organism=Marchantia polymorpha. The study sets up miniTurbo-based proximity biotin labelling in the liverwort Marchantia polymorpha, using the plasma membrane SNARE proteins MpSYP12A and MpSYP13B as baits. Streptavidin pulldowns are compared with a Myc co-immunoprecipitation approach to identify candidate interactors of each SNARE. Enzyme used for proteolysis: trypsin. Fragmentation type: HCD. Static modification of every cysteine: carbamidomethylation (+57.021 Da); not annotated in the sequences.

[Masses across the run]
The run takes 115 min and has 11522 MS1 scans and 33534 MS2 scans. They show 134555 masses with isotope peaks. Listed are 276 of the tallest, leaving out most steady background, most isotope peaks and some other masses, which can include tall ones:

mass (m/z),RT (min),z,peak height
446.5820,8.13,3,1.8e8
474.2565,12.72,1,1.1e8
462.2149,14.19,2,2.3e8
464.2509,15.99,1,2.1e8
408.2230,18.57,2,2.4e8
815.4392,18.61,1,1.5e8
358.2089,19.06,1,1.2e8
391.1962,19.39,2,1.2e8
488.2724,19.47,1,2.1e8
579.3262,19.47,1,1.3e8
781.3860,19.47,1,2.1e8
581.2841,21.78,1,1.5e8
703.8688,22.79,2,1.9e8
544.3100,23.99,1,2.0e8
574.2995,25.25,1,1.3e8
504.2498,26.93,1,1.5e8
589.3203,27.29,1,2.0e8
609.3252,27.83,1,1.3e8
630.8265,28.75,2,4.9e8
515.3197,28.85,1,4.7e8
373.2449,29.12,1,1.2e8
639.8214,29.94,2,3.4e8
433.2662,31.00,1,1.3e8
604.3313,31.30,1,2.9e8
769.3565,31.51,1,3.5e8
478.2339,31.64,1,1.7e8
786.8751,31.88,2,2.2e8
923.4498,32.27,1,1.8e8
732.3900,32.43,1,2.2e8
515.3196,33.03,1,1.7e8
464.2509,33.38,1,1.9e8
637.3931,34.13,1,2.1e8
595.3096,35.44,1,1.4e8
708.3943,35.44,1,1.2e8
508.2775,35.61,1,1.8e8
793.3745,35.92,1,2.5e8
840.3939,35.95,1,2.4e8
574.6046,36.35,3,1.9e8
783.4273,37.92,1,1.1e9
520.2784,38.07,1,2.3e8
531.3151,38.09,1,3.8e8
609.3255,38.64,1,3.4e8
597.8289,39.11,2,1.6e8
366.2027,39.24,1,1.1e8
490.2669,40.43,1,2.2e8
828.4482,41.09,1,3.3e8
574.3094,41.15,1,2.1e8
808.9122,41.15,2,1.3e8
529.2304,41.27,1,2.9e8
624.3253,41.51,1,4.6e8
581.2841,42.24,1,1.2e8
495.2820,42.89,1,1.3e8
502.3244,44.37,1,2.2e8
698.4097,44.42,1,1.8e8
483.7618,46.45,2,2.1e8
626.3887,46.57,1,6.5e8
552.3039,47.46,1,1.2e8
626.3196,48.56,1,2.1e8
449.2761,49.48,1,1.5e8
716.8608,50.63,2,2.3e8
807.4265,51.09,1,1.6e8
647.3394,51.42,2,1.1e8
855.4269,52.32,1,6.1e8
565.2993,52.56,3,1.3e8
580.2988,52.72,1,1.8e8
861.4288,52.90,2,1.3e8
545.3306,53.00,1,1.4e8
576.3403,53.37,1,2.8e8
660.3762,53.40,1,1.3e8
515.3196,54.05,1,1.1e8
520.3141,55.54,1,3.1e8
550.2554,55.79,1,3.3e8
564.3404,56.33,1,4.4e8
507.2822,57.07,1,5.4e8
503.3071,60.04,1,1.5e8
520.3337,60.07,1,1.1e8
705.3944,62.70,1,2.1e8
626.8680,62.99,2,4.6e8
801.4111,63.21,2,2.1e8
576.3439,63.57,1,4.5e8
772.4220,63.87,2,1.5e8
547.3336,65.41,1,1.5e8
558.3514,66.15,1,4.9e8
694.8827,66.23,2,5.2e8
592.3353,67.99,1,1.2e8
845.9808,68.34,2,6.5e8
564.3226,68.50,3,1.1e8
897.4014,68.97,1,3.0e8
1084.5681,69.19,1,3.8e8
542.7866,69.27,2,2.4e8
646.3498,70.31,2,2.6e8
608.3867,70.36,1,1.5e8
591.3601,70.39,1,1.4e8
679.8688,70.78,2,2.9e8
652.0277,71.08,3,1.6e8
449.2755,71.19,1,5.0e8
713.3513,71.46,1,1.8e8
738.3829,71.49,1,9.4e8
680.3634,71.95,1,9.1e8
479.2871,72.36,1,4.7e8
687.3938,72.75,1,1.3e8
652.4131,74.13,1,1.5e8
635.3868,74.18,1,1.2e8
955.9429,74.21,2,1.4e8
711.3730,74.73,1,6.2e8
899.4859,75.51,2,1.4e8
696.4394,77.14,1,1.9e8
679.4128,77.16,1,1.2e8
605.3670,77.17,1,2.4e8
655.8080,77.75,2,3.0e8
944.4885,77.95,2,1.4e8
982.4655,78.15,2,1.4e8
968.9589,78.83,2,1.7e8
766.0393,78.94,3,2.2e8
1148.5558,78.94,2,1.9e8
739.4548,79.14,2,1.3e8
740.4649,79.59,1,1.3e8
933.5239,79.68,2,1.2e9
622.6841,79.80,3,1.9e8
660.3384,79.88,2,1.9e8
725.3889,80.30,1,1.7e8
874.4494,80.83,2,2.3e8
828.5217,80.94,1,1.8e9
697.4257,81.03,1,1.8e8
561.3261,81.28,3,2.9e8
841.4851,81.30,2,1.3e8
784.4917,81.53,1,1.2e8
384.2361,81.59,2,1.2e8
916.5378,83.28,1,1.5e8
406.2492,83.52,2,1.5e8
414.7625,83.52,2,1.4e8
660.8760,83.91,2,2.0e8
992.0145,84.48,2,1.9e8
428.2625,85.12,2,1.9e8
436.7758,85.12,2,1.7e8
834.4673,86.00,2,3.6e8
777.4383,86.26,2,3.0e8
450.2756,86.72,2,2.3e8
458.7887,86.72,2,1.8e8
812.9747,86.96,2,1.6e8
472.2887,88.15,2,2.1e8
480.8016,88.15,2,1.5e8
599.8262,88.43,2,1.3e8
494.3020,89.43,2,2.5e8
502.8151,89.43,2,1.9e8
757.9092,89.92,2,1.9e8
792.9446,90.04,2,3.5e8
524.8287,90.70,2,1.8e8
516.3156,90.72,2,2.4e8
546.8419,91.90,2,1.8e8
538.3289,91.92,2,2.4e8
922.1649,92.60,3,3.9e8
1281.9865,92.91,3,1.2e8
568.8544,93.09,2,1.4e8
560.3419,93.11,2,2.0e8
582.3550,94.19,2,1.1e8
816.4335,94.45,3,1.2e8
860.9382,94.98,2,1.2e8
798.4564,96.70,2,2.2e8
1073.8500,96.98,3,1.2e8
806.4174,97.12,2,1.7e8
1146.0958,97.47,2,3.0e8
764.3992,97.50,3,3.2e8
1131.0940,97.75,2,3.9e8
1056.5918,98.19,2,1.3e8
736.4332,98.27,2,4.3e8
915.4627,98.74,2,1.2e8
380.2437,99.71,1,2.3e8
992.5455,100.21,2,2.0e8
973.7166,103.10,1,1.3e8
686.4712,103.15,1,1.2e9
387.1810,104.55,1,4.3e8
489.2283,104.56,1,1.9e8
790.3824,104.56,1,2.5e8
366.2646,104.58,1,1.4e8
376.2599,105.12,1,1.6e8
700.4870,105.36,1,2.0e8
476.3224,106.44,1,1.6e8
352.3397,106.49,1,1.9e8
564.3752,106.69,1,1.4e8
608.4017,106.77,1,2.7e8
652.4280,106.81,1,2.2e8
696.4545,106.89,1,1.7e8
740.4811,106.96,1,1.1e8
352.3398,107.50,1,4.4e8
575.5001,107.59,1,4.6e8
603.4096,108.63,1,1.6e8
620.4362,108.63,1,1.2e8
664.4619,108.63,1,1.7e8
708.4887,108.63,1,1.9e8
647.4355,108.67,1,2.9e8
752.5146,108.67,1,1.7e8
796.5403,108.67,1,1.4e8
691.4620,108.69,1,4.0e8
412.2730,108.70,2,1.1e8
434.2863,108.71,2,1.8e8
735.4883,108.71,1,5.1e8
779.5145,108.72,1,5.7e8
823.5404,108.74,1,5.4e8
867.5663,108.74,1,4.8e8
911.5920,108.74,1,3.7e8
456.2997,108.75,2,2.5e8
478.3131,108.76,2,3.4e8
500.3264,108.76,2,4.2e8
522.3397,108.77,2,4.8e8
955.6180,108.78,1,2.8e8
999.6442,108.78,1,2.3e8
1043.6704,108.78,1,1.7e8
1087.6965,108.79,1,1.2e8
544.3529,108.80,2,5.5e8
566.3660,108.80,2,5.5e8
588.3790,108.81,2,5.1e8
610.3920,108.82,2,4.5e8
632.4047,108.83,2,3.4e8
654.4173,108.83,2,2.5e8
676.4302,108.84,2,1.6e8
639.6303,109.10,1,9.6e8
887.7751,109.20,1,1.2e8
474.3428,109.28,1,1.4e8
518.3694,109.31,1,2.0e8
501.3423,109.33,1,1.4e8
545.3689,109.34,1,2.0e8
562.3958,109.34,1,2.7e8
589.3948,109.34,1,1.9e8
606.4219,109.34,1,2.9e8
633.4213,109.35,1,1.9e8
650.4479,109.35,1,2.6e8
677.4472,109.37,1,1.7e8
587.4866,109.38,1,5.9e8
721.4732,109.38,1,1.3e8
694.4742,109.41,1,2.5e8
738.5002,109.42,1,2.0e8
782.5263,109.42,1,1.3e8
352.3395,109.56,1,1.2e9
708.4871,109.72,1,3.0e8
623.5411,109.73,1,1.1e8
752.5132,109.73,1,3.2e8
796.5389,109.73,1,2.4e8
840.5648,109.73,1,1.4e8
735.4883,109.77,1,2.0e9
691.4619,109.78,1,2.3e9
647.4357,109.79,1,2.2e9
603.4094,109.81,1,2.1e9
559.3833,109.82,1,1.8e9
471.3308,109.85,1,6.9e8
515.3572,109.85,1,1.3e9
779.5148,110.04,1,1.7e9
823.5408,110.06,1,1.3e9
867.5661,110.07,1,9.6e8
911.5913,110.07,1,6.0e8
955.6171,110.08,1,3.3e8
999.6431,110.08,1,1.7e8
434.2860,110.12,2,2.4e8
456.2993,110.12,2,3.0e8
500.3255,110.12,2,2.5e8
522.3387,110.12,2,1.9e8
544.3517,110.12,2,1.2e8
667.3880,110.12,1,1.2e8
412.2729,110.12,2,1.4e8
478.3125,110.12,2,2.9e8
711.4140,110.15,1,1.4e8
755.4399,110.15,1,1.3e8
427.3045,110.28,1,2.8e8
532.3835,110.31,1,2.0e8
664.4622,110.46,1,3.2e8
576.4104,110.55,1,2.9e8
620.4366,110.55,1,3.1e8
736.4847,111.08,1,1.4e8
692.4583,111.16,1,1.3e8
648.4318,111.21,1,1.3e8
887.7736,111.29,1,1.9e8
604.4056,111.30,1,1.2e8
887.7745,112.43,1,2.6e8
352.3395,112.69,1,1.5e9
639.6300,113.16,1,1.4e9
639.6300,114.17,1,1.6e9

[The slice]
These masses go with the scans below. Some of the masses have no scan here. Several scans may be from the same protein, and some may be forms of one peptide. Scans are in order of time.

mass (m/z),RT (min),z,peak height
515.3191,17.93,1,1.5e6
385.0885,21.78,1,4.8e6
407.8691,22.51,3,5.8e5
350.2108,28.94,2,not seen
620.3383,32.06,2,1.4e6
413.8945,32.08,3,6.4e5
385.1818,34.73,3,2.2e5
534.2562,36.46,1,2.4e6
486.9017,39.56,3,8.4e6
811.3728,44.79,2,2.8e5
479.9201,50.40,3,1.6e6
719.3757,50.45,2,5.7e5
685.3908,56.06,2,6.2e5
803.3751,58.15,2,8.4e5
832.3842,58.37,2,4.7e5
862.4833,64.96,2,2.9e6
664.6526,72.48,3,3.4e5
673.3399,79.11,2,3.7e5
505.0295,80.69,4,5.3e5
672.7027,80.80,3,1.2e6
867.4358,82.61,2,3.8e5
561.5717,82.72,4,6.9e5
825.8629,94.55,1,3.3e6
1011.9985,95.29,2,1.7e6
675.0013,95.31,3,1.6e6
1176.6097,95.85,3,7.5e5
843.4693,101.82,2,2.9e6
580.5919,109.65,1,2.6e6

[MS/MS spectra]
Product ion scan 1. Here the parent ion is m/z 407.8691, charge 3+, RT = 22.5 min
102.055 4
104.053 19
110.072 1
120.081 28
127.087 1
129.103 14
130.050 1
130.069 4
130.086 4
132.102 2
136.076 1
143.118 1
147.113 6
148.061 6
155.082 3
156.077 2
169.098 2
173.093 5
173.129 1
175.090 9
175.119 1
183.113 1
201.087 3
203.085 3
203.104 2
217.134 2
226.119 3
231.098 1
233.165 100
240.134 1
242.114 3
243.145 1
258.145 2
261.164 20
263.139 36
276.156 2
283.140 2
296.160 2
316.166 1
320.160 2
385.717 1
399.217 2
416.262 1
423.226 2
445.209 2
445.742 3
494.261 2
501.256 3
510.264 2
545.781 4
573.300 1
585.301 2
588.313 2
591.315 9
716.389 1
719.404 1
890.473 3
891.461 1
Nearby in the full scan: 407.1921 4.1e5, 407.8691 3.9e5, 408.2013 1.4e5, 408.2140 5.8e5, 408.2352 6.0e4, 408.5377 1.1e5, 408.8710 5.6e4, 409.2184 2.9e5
Peak assignments:
- 147.113: y1 +K
- 276.156: y2 +E
- 423.226: y3 +F
- 494.261: y4 +A
- 591.315: y5 +P
- 296.160: y5²⁺
- 719.404: y6 +K
- 890.473: y8 +GN
- 445.742: y8²⁺
- 510.264: y9²⁺ +E
- 545.781: y10²⁺ +A
- 203.085: b2 +MA
- 129.103: y1-H2O
- 130.086: y1-NH3
- 258.145: y2-H2O
- 130.069: y2-NH3²⁺
- 573.300: y5-H2O
- 501.256: y9-H2O²⁺
- 175.090: a2
- 316.166: int. PAF
- 445.209: int. PAFE
- 102.055: imm(E)
- 104.053: imm(M)
- 120.081: imm(F)
Call: MAEGNKPAFEK [99%]
Protein: Uncharacterized protein (Mp_3g18070, A0AAF6B228)

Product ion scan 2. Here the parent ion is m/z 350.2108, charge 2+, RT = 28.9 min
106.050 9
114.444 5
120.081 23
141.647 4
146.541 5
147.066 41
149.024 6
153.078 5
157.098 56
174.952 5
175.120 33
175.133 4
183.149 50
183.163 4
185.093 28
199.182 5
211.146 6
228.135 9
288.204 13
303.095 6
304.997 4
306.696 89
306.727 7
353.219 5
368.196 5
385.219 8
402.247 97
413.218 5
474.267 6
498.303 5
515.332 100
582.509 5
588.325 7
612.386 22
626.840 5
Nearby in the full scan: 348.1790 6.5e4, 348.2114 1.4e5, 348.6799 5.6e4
Peak assignments:
- 175.120: y1 +R
- 402.247: y4 +GLG
- 515.332: y5 +L
- 612.386: y6 +P
- 306.696: y6²⁺
- 185.093: b2 +SP
- 385.219: y4-NH3
- 498.303: y5-NH3
- 157.098: a2
- 183.149: int. PL-CO
- 211.146: int. PL
- 228.135: int. GLG
Call: SPLGLGR [75%]
Protein: Uncharacterized protein (AXG93_4242s1200, A0A176VVL4), if the peptide is right

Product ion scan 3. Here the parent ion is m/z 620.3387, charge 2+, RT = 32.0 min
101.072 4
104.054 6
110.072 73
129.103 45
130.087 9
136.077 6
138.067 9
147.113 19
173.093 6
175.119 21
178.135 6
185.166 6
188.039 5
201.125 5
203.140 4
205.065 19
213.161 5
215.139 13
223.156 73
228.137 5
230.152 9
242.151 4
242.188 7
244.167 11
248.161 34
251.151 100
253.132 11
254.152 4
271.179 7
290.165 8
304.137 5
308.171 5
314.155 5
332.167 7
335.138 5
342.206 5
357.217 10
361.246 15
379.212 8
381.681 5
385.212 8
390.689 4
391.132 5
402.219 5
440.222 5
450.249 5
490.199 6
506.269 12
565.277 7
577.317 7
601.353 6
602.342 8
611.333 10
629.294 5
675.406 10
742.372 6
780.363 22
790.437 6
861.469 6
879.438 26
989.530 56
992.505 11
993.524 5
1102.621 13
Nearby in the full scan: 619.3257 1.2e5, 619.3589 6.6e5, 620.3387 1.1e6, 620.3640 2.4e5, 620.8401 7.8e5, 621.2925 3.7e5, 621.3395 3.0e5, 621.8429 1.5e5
Peak assignments:
- 147.113: y1 +K
- 248.161: y2 +T
- 361.246: y3 +I
- 675.406: y7
- 790.437: y8 +D
- 861.469: y9 +A
- 989.530: y11 +GA
- 1102.621: y12 +L
- 251.151: b2 +HL
- 308.171: b3 +G
- 379.212: b4 +A
- 450.249: b5 +A
- 565.277: b6 +D
- 780.363: b9 +GSA
- 390.689: b9²⁺
- 879.438: b10 +V
- 440.222: b10²⁺
- 992.505: b11 +I
- 129.103: y1-H2O
- 130.087: y1-NH3
- 230.152: y2-H2O
- 601.353: y6-NH3
- 290.165: b3-H2O
- 381.681: b9-H2O²⁺
- 223.156: a2
- 611.333: p-H2O²⁺
- 185.166: int. VI-CO
- 213.161: int. VI
- 215.139: int. IT
- 242.151: int. LGA
- 110.072: imm(H)
Call: HLGAADGSAVITK [99%]
Protein: Uncharacterized protein (AXG93_3102s1490, A0A176WA79)

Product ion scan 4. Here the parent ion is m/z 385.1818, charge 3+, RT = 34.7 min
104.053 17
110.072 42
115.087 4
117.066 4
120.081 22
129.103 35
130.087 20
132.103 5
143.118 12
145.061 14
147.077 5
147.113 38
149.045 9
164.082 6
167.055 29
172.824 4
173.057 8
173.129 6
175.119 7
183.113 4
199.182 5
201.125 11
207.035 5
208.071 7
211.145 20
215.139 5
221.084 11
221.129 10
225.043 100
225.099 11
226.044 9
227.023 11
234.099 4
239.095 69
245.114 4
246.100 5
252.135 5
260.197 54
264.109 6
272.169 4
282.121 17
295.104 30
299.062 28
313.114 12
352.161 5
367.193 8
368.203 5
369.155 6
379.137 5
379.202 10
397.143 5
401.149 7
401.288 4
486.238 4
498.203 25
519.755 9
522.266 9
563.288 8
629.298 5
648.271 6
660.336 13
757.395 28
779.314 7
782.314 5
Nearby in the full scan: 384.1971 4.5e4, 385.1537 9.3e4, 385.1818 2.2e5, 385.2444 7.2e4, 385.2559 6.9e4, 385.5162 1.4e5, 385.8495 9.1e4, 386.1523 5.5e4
Peak assignments:
- 147.113: y1 +K
- 260.197: y2 +L
- 563.288: y5 +GMD
- 660.336: y6 +P
- 757.395: y7 +P
- 379.202: y7²⁺
- 519.755: y10²⁺ +GSH
- 173.057: b2 +N[+0.9840]G
- 397.143: b4 +SH
- 648.271: b7 +PPG
- 779.314: b8 +M
- 129.103: y1-H2O
- 130.087: y1-NH3
- 379.137: b4-H2O
- 145.061: a2
- 369.155: a4
- 252.135: int. PPG
- 264.109: int. GSH-H2O
- 282.121: int. GSH
- 401.149: int. PGMD
- 498.203: int. PPGMD
- 104.053: imm(M)
- 110.072: imm(H)
Call: N[+0.9840]GSHPPGMDLK [99%]
Protein: Uncharacterized protein (AXG93_3102s1490, A0A176WA79)

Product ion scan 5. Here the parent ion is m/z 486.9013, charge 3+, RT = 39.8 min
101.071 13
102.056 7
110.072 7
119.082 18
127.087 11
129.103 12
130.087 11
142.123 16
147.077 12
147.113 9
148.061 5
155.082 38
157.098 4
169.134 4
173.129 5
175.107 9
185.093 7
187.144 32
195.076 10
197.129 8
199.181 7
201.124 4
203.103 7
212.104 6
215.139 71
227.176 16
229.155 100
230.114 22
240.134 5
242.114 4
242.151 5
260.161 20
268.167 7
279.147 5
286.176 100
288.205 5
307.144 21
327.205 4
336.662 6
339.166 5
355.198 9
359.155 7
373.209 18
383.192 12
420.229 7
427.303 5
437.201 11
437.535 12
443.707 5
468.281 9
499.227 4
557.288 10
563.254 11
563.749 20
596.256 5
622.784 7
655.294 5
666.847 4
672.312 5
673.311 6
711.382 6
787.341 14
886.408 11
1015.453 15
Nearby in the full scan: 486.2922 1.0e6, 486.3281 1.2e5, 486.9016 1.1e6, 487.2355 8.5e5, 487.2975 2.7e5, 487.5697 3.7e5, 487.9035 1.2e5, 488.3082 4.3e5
Peak assignments:
- 147.113: y1 +K
- 307.144: y2 +C
- 420.229: y3 +I
- 557.288: y4 +H
- 279.147: y4²⁺
- 672.312: y5 +D
- 336.662: y5²⁺
- 787.341: y6 +D
- 886.408: y7 +V
- 443.707: y7²⁺
- 1015.453: y8 +E
- 622.784: y10²⁺ +TQ
- 673.311: y11²⁺ +T
- 215.139: b2 +IT
- 129.103: y1-H2O
- 130.087: y1-NH3
- 655.294: y5-NH3
- 499.227: y8-H2O²⁺
- 563.254: y9-H2O²⁺
- 563.749: y9-NH3²⁺
- 197.129: b2-H2O
- 187.144: a2
- 359.155: int. TQE
- 101.071: imm(Q)
- 102.056: imm(E)
- 110.072: imm(H)
Call: ITTQEVDDHICK [99%]
Protein: Small ribosomal subunit protein uS15 N-terminal domain-containing protein (AXG93_2482s1030, A0A176VEU4)

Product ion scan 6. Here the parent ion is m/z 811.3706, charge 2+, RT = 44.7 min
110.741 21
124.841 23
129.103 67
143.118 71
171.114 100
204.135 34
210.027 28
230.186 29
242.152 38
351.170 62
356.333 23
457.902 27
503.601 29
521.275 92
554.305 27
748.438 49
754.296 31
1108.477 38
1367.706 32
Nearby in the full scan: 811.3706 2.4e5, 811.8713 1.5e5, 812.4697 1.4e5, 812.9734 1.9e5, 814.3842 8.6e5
Peak assignments:
- 204.135: y2 +KG
- 351.170: y3 +M[+15.9949]
- 521.275: y5 +GL
- 1108.477: y10
- 171.114: b2 +GL
- 242.152: b3 +A
- 143.118: a2
Call: GLAGSQDDEEVGLM[+15.9949]KG [90%]
Protein: Sugar phosphate transporter domain-containing protein (Mp_6g01940, A0AAF6BMK8)

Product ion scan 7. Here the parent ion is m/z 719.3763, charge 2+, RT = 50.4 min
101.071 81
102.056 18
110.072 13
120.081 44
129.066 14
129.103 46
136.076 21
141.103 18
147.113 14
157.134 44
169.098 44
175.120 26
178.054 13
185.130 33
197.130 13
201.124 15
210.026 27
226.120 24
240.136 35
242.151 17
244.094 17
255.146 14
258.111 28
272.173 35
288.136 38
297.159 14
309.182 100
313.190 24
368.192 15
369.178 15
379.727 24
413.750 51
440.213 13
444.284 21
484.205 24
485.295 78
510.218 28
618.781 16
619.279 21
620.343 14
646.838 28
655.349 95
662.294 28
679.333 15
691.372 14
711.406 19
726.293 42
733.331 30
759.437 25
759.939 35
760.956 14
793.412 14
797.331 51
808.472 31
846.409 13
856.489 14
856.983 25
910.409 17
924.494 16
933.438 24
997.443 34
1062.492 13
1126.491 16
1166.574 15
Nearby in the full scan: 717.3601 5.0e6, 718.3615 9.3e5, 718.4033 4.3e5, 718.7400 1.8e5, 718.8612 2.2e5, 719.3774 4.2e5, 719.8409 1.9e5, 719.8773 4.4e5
Peak assignments:
- 175.120: y1 +R
- 272.173: y2 +P
- 485.295: y4 +GR
- 413.750: y7²⁺ +LID
- 655.349: y12²⁺
- 129.066: b2 +GA
- 226.120: b3 +P
- 297.159: b4 +A
- 368.192: b5 +A
- 1166.574: b12
- 255.146: y2-NH3
- 808.472: y7-H2O
- 924.494: y8-NH3
- 646.838: y12-NH3²⁺
- 101.071: a2
- 240.136: int. APA
- 369.178: int. PAAE
- 484.205: int. PAAED
- 102.056: imm(E)
Call: GAPAAEDLIDGRPR [99%]
Protein: ZFPL1-like U-box domain-containing protein (AXG93_2415s1100, A0A176VVY9)

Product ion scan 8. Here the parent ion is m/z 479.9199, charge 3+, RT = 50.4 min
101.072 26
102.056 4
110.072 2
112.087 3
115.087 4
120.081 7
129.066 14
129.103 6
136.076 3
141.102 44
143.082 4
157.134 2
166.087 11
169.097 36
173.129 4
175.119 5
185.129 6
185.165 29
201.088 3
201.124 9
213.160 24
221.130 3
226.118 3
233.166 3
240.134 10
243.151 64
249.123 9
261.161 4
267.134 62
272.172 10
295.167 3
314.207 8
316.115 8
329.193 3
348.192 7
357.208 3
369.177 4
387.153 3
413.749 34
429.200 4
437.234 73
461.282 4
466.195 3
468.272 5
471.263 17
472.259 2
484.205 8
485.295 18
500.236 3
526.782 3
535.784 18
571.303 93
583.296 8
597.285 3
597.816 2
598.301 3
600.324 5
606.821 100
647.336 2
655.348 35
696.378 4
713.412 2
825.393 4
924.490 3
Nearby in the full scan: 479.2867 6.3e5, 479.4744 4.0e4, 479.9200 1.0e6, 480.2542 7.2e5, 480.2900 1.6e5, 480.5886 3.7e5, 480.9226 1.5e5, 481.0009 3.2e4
The same neutral mass as scan 7, at another charge and at about the same time. Shared peaks include scan 7's b2, b3, y1, y2, y4, y7²⁺ and y12²⁺.
Peak assignments:
- 175.119: y1 +R
- 272.172: y2 +P
- 485.295: y4 +GR
- 243.151: y4²⁺
- 600.324: y5 +D
- 713.412: y6 +I
- 357.208: y6²⁺
- 413.749: y7²⁺ +L
- 471.263: y8²⁺ +D
- 535.784: y9²⁺ +E
- 571.303: y10²⁺ +A
- 606.821: y11²⁺ +A
- 655.348: y12²⁺ +P
- 437.234: y12³⁺
- 129.066: b2 +GA
- 226.118: b3 +P
- 468.272: y4-NH3
- 583.296: y5-NH3
- 696.378: y6-NH3
- 924.490: y8-NH3
- 526.782: y9-H2O²⁺
- 597.816: y11-H2O²⁺
- 101.072: a2
- 115.087: int. AA-CO
- 141.102: int. AP-CO
- 143.082: int. AA
- 169.097: int. AP
- 201.088: int. AE
- 240.134: int. APA
- 316.115: int. AED
- 369.177: int. PAAE
- 387.153: int. AAED
- 429.200: int. AEDL
- 484.205: int. PAAED
- 597.285: int. PAAEDL
- 102.056: imm(E)
- 112.087: imm(R-NH3)
Call: GAPAAEDLIDGRPR [99%]
Protein: ZFPL1-like U-box domain-containing protein (AXG93_2415s1100, A0A176VVY9)

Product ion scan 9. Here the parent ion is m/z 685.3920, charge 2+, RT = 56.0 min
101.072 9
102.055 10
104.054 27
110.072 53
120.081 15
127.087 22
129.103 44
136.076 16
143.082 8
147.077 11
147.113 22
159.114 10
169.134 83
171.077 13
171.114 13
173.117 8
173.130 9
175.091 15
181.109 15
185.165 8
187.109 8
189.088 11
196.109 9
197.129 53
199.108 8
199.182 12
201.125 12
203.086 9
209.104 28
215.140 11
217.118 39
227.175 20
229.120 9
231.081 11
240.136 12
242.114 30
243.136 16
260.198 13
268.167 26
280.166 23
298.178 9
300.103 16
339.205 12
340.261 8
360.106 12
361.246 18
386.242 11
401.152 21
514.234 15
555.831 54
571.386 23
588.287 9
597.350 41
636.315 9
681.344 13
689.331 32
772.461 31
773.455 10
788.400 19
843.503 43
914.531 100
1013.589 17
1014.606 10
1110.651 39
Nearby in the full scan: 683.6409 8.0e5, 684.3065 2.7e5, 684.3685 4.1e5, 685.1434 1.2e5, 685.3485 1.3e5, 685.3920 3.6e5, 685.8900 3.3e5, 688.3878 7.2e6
Peak assignments:
- 147.113: y1 +K
- 260.198: y2 +I
- 361.246: y3 +T
- 571.386: y5 +PI
- 772.461: y7 +SN
- 843.503: y8 +A
- 914.531: y9 +A
- 1013.589: y10 +V
- 1110.651: y11 +P
- 555.831: y11²⁺
- 129.103: y1-H2O
- 597.350: y12-H2O²⁺
- 242.114: b3-H2O
- 268.167: int. PVA
- 280.166: int. TPV-H2O
- 298.178: int. TPV
- 339.205: int. PVAA
Call: ASTPVAASNPITIK [90%]
Protein: Uncharacterized protein (AXG93_3102s1490, A0A176WA79)

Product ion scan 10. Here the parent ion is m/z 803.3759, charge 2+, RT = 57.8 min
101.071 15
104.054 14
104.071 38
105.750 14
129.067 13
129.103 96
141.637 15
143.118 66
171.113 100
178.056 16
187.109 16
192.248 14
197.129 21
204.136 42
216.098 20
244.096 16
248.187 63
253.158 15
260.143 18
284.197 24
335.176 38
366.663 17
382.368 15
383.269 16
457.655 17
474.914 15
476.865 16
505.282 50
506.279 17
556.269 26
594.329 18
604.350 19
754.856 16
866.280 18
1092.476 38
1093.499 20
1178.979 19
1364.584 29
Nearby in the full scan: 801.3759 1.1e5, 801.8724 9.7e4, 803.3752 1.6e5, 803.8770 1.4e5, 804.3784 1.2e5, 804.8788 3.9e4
Against scan 6, this peptide measures about 15.99 Da lighter. Recurring here: that scan's b2 and y2. Moved by the same mass: that scan's y3 to 335.176, y5 to 505.282.
Peak assignments:
- 204.136: y2 +KG
- 335.176: y3 +M
- 505.282: y5 +GL
- 604.350: y6 +V
- 171.113: b2 +GL
- 187.109: y2-NH3
- 143.118: a2
- 216.098: int. AGS
- 101.071: imm(Q)
- 104.054: imm(M)
Call: GLAGSQDDEEVGLMKG [90%]
Protein: Sugar phosphate transporter domain-containing protein (Mp_6g01940, A0AAF6BMK8)

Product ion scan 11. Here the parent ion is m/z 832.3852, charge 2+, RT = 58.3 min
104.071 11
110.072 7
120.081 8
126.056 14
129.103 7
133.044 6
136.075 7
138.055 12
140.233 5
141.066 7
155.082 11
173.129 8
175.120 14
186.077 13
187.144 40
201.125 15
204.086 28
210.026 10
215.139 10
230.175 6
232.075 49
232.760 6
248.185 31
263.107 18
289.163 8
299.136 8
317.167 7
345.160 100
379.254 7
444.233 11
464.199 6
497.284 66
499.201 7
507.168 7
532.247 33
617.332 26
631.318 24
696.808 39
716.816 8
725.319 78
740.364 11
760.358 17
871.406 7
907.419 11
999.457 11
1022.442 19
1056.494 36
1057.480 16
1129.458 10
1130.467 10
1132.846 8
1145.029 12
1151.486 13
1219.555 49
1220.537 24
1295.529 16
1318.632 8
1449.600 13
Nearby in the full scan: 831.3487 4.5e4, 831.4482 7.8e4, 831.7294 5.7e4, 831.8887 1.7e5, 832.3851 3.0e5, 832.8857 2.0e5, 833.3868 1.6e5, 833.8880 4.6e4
Peak assignments:
- 175.120: y1 +R
- 289.163: y2 +N
- 532.247: y5 +GGE
- 631.318: y6 +V
- 760.358: y7 +E
- 907.419: y8 +F
- 1022.442: y9 +D
- 1151.486: y10 +E
- 1295.529: y12 +GS
- 696.808: y13²⁺ +P
- 1449.600: y14 +G
- 725.319: y14²⁺
- 215.139: b2 +TI
- 1220.537: y11-H2O
- 716.816: y14-NH3²⁺
- 187.144: a2
- 299.136: int. GPGS
- 120.081: imm(F)
Call: TIGPGSEDFEVGGENR [99%]
Protein: Serine-threonine kinase receptor-associated protein (AXG93_868s1270, A0A176VK06)

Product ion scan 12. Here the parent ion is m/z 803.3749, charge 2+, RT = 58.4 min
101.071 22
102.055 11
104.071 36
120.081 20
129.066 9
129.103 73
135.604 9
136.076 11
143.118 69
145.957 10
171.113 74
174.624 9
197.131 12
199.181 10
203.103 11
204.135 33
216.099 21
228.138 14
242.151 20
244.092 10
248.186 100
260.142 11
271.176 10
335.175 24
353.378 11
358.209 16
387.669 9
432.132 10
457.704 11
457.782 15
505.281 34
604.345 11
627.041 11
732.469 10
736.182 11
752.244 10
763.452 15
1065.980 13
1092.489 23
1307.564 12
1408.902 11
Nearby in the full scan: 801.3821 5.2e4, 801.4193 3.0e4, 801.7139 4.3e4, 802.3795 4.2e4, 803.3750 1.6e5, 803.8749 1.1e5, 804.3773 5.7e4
Same precursor as scan 10. Shared peaks include scan 10's b2, y2, y3, y5 and y6.
Peak assignments:
- 204.135: y2 +KG
- 335.175: y3 +M
- 505.281: y5 +GL
- 604.345: y6 +V
- 1092.489: y10
- 171.113: b2 +GL
- 242.151: b3 +A
- 143.118: a2
- 216.099: int. AGS
- 101.071: imm(Q)
- 102.055: imm(E)
Call: GLAGSQDDEEVGLMKG [99%]
Protein: Sugar phosphate transporter domain-containing protein (Mp_6g01940, A0AAF6BMK8)

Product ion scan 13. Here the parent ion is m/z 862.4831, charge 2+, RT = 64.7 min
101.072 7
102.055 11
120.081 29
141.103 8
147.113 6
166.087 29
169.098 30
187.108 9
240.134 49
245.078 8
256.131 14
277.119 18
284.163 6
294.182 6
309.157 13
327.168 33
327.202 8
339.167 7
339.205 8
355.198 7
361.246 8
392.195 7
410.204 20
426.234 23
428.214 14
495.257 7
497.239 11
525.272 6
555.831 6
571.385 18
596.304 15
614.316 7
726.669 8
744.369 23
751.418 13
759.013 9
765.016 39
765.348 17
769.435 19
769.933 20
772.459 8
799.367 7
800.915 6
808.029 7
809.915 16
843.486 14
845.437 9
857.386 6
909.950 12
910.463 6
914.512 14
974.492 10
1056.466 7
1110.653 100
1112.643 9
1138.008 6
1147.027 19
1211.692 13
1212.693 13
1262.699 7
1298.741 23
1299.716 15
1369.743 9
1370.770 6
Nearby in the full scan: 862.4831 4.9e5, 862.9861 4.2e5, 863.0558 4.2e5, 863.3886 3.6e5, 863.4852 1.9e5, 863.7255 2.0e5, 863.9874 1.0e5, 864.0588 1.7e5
Compared with scan 9, the neutral mass is about 354.18 Da heavier. The peaks in common include scan 9's y1, y3, y5, y7, y11 and y11²⁺.
Peak assignments:
- 147.113: y1 +K
- 361.246: y3 +TI
- 571.385: y5 +PI
- 772.459: y7 +SN
- 1110.653: y11
- 555.831: y11²⁺
- 1211.692: y12 +T
- 1298.741: y13 +S
- 769.435: y16²⁺ +PAA
- 187.108: b2 +VS
- 284.163: b3 +P
- 355.198: b4 +A
- 426.234: b5 +A
- 614.316: b7 +ST
- 169.098: b2-H2O
- 495.257: b6-H2O
- 596.304: b7-H2O
- 327.202: a4
- 240.134: int. PAA
- 256.131: int. SPA
- 327.168: int. SPAA
- 339.205: int. PVAA
- 428.214: int. PAAST
- 525.272: int. PAASTP
- 769.933: y16²⁺ iso1
- 1212.693: y12 iso1
Call: VSPAASTPVAASNPITIK [99%]
Protein: Uncharacterized protein (AXG93_3102s1490, A0A176WA79)

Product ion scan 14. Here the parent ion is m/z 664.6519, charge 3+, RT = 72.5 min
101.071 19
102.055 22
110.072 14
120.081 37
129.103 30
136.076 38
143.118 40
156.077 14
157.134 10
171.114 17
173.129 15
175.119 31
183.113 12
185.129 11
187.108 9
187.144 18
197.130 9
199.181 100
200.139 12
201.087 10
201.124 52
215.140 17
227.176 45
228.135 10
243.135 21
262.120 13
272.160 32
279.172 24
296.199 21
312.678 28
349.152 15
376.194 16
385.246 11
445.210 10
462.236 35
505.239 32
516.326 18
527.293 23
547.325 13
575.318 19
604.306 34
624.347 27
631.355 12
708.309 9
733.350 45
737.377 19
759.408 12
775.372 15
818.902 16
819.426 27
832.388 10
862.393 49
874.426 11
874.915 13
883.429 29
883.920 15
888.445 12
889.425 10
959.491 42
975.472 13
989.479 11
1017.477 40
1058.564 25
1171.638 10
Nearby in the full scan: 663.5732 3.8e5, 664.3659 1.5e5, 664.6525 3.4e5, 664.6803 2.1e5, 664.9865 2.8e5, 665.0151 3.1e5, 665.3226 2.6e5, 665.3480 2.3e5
Peak assignments:
- 175.119: y1 +R
- 376.194: y3 +NS
- 505.239: y4 +E
- 604.306: y5 +V
- 733.350: y6 +E
- 862.393: y7 +E
- 975.472: y8 +L
- 775.372: b6
- 832.388: b7 +G
- 889.425: b8 +G
- 445.210: b8²⁺
- 1017.477: b9 +Q
- 201.124: a2
- 989.479: a9
- 262.120: int. FGG
- 101.071: imm(Q)
- 102.055: imm(E)
- 120.081: imm(F)
Call: DLNREFGGQLEEVENSR [99%]
Protein: RING-type domain-containing protein (AXG93_1335s1190, A0A176W6E4)

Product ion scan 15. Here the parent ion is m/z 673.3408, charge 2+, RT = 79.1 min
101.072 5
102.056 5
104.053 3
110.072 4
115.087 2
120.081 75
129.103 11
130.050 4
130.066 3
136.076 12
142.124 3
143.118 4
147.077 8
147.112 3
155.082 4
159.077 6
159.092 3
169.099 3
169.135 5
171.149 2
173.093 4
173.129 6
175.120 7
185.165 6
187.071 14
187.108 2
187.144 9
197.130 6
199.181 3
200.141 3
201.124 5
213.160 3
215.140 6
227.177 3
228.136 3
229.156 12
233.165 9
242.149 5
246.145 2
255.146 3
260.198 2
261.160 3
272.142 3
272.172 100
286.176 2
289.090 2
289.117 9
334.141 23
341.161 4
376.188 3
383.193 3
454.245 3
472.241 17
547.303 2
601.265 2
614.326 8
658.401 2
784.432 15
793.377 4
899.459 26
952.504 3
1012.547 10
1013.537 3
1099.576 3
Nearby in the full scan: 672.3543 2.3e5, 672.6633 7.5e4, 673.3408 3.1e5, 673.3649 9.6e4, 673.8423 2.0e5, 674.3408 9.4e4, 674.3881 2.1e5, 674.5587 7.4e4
Peak assignments:
- 175.120: y1 +R
- 272.172: y2 +P
- 614.326: y5 +QVD
- 784.432: y7 +GL
- 899.459: y8 +D
- 1012.547: y9 +L
- 187.071: b2 +DA
- 334.141: b3 +F
- 255.146: y2-NH3
- 601.265: b6-H2O
- 159.077: a2
- 200.141: int. QV-CO
- 228.136: int. QV
- 233.165: int. FL-CO
- 242.149: int. LQ
- 261.160: int. FL
- 376.188: int. FLD
- 101.072: imm(Q)
- 120.081: imm(F)
Call: DAFLDGLQVDPR [99%]
Protein: RING-type domain-containing protein (AXG93_1335s1190, A0A176W6E4)

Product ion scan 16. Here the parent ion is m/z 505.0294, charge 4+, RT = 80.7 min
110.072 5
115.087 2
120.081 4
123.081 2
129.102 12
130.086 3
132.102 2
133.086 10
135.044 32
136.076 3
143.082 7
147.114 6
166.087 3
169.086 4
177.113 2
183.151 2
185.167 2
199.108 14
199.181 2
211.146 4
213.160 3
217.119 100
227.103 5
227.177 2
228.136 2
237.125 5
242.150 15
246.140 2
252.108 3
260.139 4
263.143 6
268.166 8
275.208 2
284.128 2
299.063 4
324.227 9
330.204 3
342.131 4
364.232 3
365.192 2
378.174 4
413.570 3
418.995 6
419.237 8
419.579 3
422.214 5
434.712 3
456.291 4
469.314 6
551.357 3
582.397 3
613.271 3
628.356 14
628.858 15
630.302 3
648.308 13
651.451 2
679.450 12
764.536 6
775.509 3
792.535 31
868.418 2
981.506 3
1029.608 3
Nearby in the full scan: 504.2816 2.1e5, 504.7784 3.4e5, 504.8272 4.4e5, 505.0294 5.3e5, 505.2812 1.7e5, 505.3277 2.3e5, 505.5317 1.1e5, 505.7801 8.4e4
Peak assignments:
- 147.114: y1 +K
- 275.208: y2 +K
- 1029.608: y8
- 628.356: y10²⁺ +PE
- 419.237: y10³⁺
- 252.108: b3 +GHG
- 365.192: b4 +L
- 422.214: b5 +G
- 260.139: b6²⁺ +P
- 648.308: b7 +E
- 129.102: y1-H2O
- 130.086: y1-NH3
- 630.302: b7-H2O
- 110.072: imm(H)
- 136.076: imm(Y)
- 628.858: y10²⁺ iso1
Call: GHGLGPEIPEDLYHLIKK at M+1 [99%]
Protein: Small ribosomal subunit protein uS15 N-terminal domain-containing protein (AXG93_2482s1030, A0A176VEU4)

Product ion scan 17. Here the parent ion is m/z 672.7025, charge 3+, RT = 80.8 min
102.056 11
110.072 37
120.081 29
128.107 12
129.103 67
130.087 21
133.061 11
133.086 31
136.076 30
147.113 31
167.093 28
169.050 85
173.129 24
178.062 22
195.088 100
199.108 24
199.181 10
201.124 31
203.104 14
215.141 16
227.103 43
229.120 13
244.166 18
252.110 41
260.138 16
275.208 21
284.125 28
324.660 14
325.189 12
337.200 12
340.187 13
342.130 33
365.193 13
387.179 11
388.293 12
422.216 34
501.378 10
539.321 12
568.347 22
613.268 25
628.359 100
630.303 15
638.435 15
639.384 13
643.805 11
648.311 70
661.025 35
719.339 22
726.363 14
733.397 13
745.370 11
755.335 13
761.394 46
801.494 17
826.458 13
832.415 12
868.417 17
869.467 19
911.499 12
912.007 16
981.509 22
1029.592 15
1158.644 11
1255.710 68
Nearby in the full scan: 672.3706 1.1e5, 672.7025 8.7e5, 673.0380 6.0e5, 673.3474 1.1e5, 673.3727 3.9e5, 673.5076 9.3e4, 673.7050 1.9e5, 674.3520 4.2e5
Peak assignments:
- 147.113: y1 +K
- 275.208: y2 +K
- 388.293: y3 +I
- 501.378: y4 +L
- 638.435: y5 +H
- 801.494: y6 +Y
- 1158.644: y9 +EDL
- 1255.710: y10 +P
- 628.359: y10²⁺
- 826.458: y14²⁺
- 195.088: b2 +GH
- 252.110: b3 +G
- 365.193: b4 +L
- 422.216: b5 +G
- 260.138: b6²⁺ +P
- 648.311: b7 +E
- 324.660: b7²⁺
- 761.394: b8 +I
- 129.103: y1-H2O
- 130.087: y1-NH3
- 630.303: b7-H2O
- 167.093: a2
- 337.200: a4
- 733.397: a8
- 199.108: int. PE-CO
- 201.124: int. DL-CO
- 227.103: int. PE
- 229.120: int. DL
- 284.125: int. GPE
- 325.189: int. GLGP
- 340.187: int. PEI
- 342.130: int. PED
- 755.335: int. PEDLYH
- 102.056: imm(E)
- 110.072: imm(H)
- 136.076: imm(Y)
Call: GHGLGPEIPEDLYHLIKK [99%]
Protein: Small ribosomal subunit protein uS15 N-terminal domain-containing protein (AXG93_2482s1030, A0A176VEU4)

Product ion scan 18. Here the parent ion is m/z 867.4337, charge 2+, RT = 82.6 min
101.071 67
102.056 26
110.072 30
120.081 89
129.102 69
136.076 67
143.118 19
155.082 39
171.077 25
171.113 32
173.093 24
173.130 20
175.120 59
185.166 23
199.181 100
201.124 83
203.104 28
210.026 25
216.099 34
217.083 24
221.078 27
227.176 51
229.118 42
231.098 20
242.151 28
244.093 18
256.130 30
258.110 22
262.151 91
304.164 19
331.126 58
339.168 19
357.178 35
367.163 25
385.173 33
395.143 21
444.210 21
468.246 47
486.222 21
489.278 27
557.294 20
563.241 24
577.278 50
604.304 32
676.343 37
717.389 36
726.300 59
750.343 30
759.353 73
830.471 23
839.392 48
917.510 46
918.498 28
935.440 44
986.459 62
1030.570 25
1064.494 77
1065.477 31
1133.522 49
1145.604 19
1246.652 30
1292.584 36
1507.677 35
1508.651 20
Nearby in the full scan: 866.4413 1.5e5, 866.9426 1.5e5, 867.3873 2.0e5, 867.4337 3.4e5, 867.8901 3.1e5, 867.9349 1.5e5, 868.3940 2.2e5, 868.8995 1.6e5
Peak assignments:
- 175.120: y1 +R
- 304.164: y2 +E
- 577.278: y4 +CL
- 676.343: y5 +V
- 935.440: y7 +CV
- 1064.494: y8 +E
- 1292.584: y10 +DI
- 1507.677: y12 +SQ
- 227.176: b2 +LI
- 557.294: b5 +SQD
- 199.181: a2
- 331.126: int. SQD
- 357.178: int. QDI
- 444.210: int. ISQD
- 486.222: int. QDIE
- 101.071: imm(Q)
- 102.056: imm(E)
Call: LISQDIECVVCLER [99%]
Protein: Uncharacterized protein (AXG93_3102s1490, A0A176WA79)

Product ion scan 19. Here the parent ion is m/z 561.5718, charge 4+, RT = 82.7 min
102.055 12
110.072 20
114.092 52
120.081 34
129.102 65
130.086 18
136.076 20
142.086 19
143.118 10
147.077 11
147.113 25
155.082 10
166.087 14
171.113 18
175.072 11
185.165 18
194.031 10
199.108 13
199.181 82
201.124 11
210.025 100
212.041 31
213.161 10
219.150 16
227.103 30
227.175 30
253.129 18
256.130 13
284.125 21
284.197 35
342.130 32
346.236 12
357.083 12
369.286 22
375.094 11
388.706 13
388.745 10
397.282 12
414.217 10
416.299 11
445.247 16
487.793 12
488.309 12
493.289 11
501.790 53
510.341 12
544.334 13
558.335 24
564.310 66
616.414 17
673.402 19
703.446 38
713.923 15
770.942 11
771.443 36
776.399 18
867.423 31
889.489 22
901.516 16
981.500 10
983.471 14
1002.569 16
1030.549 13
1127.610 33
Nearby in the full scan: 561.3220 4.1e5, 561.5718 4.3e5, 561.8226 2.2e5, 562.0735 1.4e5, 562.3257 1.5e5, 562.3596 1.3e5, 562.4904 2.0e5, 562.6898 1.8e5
Peak assignments:
- 147.113: y1 +K
- 510.341: y4 +HLI
- 673.402: y5 +Y
- 901.516: y7 +DL
- 1030.549: y8 +E
- 1127.610: y9 +P
- 564.310: y9²⁺
- 227.175: b2 +IL
- 388.745: b8²⁺
- 1002.569: b10 +PE
- 501.790: b10²⁺
- 558.335: b11²⁺ +I
- 129.102: y1-H2O
- 130.086: y1-NH3
- 199.181: a2
- 284.125: int. GPE
- 342.130: int. PED
- 414.217: int. LYH
- 102.055: imm(E)
- 110.072: imm(H)
- 136.076: imm(Y)
Call: ILKGHGLGPEIPEDLYHLIK at M+1 [90%]
Protein: Small ribosomal subunit protein uS15 N-terminal domain-containing protein (AXG93_2482s1030, A0A176VEU4)

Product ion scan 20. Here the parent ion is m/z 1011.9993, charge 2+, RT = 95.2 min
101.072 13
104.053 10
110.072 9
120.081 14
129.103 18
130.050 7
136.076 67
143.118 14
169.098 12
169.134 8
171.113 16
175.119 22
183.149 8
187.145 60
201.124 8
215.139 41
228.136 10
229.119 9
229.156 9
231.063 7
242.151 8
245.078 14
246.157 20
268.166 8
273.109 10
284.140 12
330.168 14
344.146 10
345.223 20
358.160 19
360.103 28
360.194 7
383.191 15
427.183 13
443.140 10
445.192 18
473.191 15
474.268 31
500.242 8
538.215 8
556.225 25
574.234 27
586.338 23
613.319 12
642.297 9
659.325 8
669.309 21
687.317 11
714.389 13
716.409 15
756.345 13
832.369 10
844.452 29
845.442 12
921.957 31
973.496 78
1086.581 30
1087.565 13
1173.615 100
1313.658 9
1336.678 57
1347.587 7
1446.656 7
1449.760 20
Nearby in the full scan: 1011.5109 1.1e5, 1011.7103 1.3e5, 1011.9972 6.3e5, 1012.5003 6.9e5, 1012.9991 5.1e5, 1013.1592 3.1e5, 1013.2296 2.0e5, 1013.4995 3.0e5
Peak assignments:
- 175.119: y1 +R
- 246.157: y2 +A
- 345.223: y3 +V
- 474.268: y4 +E
- 844.452: y7 +QEI
- 973.496: y8 +E
- 1086.581: y9 +I
- 1173.615: y10 +S
- 1336.678: y11 +Y
- 1449.760: y12 +L
- 215.139: b2 +TL
- 330.168: b3 +D
- 445.192: b4 +D
- 574.234: b5 +E
- 687.317: b6 +L
- 427.183: b4-H2O
- 556.225: b5-H2O
- 669.309: b6-H2O
- 832.369: b7-H2O
- 187.145: a2
- 659.325: a6
- 143.118: int. VA-CO
- 171.113: int. VA
- 201.124: int. SI
- 229.119: int. LD
- 231.063: int. DD
- 245.078: int. DE
- 344.146: int. LDD
- 358.160: int. DEL
- 360.103: int. DDE
- 473.191: int. LDDE
- 101.072: imm(Q)
- 136.076: imm(Y)
Call: TLDDELYSIEQEIEVAR [99%]
Protein: Uncharacterized protein (AXG93_3102s1490, A0A176WA79)

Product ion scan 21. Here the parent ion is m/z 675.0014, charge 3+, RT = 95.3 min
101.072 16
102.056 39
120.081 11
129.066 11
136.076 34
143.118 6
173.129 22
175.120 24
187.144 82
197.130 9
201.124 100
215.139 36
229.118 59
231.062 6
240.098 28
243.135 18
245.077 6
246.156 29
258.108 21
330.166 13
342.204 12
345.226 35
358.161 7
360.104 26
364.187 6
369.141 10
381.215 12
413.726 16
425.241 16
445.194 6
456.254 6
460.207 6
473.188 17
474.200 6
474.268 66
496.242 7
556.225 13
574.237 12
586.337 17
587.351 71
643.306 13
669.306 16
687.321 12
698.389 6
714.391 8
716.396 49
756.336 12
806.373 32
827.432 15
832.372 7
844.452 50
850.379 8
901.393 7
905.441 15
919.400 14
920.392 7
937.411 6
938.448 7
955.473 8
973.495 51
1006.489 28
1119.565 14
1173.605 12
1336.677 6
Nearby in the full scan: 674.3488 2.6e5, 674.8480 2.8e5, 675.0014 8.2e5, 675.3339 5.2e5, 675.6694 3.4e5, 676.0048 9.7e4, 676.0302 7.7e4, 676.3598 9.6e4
Same neutral mass as scan 20, in a different charge state and at about the same time. The peaks in common include scan 20's y1, y2, y3, y4, y7, y8, y10 and y11.
Peak assignments:
- 175.120: y1 +R
- 246.156: y2 +A
- 345.226: y3 +V
- 474.268: y4 +E
- 587.351: y5 +I
- 716.396: y6 +E
- 844.452: y7 +Q
- 973.495: y8 +E
- 1173.605: y10 +SI
- 1336.677: y11 +Y
- 215.139: b2 +TL
- 330.166: b3 +D
- 445.194: b4 +D
- 574.237: b5 +E
- 687.321: b6 +L
- 850.379: b7 +Y
- 937.411: b8 +S
- 456.254: y4-H2O
- 698.389: y6-H2O
- 827.432: y7-NH3
- 413.726: y7-H2O²⁺
- 197.130: b2-H2O
- 556.225: b5-H2O
- 669.306: b6-H2O
- 832.372: b7-H2O
- 919.400: b8-H2O
- 187.144: a2
- 173.129: int. SI-CO
- 201.124: int. SI
- 229.118: int. LD
- 231.062: int. DD
- 240.098: int. EQ-H2O
- 243.135: int. EL
- 245.077: int. DE
- 258.108: int. EQ
- 342.204: int. IEV
- 358.161: int. DEL
- 360.104: int. DDE
- 364.187: int. LYS
- 473.188: int. LDDE
- 101.072: imm(Q)
- 102.056: imm(E)
- 136.076: imm(Y)
Call: TLDDELYSIEQEIEVAR [99%]
Protein: Uncharacterized protein (AXG93_3102s1490, A0A176WA79)

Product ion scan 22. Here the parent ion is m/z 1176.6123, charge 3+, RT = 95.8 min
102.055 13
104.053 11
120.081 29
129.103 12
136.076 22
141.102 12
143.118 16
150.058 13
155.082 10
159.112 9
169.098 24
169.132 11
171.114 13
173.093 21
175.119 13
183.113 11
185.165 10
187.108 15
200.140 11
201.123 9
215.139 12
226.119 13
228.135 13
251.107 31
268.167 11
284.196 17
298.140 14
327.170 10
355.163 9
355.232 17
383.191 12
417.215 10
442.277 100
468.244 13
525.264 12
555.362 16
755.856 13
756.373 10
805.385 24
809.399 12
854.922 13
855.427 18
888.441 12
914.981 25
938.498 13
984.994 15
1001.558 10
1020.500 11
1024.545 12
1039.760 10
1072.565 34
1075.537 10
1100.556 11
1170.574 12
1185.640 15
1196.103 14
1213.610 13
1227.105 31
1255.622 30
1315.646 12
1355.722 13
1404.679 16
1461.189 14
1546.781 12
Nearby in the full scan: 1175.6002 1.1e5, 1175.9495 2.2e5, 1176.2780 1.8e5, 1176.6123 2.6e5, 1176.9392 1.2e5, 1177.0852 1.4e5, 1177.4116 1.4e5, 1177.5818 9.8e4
Peak assignments: nothing assigned
Call: not identified

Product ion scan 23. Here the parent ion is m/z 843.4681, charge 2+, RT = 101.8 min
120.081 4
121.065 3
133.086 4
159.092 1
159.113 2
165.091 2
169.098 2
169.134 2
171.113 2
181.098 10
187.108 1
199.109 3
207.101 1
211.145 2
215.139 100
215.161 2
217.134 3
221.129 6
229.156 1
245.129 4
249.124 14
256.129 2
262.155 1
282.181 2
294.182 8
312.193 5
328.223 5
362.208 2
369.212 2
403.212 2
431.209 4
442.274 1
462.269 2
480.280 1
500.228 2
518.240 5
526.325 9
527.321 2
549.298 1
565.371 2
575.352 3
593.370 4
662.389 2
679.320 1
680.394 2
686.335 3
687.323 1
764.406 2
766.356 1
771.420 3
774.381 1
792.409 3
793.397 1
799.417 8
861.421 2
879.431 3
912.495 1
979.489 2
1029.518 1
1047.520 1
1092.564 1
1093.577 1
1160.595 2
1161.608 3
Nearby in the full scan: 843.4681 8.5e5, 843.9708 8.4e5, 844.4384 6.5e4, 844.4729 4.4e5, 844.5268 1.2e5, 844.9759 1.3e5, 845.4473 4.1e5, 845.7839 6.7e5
Peak assignments:
- 215.139: y2 +PV
- 328.223: y3 +L
- 526.325: y5 +PT
- 249.124: b2 +TF
- 362.208: b3 +L
- 792.409: b6 +PFW
- 1029.518: b9-H2O
- 221.129: a2
- 169.098: int. PA
- 171.113: int. PT-CO
- 181.098: int. PT-H2O
- 199.109: int. PT
- 211.145: int. LP
- 217.134: int. PF-CO
- 245.129: int. PF
- 256.129: int. SPA
- 282.181: int. PAL
- 294.182: int. LPT-H2O
- 312.193: int. LPT
- 369.212: int. SPAL
- 431.209: int. PFW
- 480.280: int. PALPT
- 518.240: int. PFWS
- 593.370: int. PALPTL
- 686.335: int. PFWSPA
- 120.081: imm(F)
- 159.092: imm(W)
Call: TFLPFWSPALPTLPV [99%]
Protein: ZFPL1-like U-box domain-containing protein (AXG93_2415s1100, A0A176VVY9)

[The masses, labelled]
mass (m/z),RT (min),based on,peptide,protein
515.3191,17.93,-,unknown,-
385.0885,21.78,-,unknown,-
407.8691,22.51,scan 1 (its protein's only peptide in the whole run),MAEGNKPAFEK,Uncharacterized protein (A0AAF6B228) (rests on one peptide)
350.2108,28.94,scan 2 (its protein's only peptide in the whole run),SPLGLGR (uncertain),"Uncharacterized protein (A0A176VVL4), if the peptide is right (rests on one peptide)"
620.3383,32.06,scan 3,HLGAADGSAVITK,Uncharacterized protein (A0A176WA79)
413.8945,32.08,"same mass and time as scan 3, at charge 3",HLGAADGSAVITK,Uncharacterized protein (A0A176WA79)
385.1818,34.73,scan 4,N[+0.9840]GSHPPGMDLK,Uncharacterized protein (A0A176WA79)
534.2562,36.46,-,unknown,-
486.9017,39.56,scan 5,ITTQEVDDHICK,Small ribosomal subunit protein uS15 N-terminal domain-containing protein (A0A176VEU4)
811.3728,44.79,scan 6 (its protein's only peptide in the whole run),GLAGSQDDEEVGLM[+15.9949]KG,Sugar phosphate transporter domain-containing protein (A0AAF6BMK8) (rests on one peptide)
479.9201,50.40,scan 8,GAPAAEDLIDGRPR,ZFPL1-like U-box domain-containing protein (A0A176VVY9)
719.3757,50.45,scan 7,GAPAAEDLIDGRPR,ZFPL1-like U-box domain-containing protein (A0A176VVY9)
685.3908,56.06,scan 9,ASTPVAASNPITIK,Uncharacterized protein (A0A176WA79)
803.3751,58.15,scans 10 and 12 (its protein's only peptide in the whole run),GLAGSQDDEEVGLMKG,Sugar phosphate transporter domain-containing protein (A0AAF6BMK8) (rests on one peptide)
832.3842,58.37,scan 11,TIGPGSEDFEVGGENR,Serine-threonine kinase receptor-associated protein (A0A176VK06)
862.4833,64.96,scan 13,VSPAASTPVAASNPITIK,Uncharacterized protein (A0A176WA79)
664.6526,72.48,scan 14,DLNREFGGQLEEVENSR,RING-type domain-containing protein (A0A176W6E4)
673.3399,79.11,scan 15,DAFLDGLQVDPR,RING-type domain-containing protein (A0A176W6E4)
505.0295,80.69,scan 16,GHGLGPEIPEDLYHLIKK at M+1,Small ribosomal subunit protein uS15 N-terminal domain-containing protein (A0A176VEU4)
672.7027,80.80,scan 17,GHGLGPEIPEDLYHLIKK,Small ribosomal subunit protein uS15 N-terminal domain-containing protein (A0A176VEU4)
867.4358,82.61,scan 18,LISQDIECVVCLER,Uncharacterized protein (A0A176WA79)
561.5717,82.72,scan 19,ILKGHGLGPEIPEDLYHLIK at M+1,Small ribosomal subunit protein uS15 N-terminal domain-containing protein (A0A176VEU4)
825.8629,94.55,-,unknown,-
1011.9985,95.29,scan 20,TLDDELYSIEQEIEVAR,Uncharacterized protein (A0A176WA79)
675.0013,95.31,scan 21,TLDDELYSIEQEIEVAR,Uncharacterized protein (A0A176WA79)
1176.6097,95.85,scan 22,unknown,-
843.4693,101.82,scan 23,TFLPFWSPALPTLPV,ZFPL1-like U-box domain-containing protein (A0A176VVY9)
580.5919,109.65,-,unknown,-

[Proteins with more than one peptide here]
- Scans 3, 4, 9, 13, 18, 20 and 21: 6 peptides of Uncharacterized protein (AXG93_3102s1490, A0A176WA79). These scans cover residues 50-67, 108-124, 193-206, 238-248 and 327-339 of its 358 residues.
- Scans 5, 16, 17 and 19: 3 peptides of Small ribosomal subunit protein uS15 N-terminal domain-containing protein (AXG93_2482s1030, A0A176VEU4). These scans cover residues 153-164 and 199-219 of its 265 residues.
- Scans 7, 8 and 23: 2 peptides of ZFPL1-like U-box domain-containing protein (AXG93_2415s1100, A0A176VVY9). These scans cover residues 336-350 and 360-373 of its 425 residues.
- Scans 14 and 15: 2 peptides of RING-type domain-containing protein (AXG93_1335s1190, A0A176W6E4). These scans cover residues 146-157 and 167-183 of its 511 residues.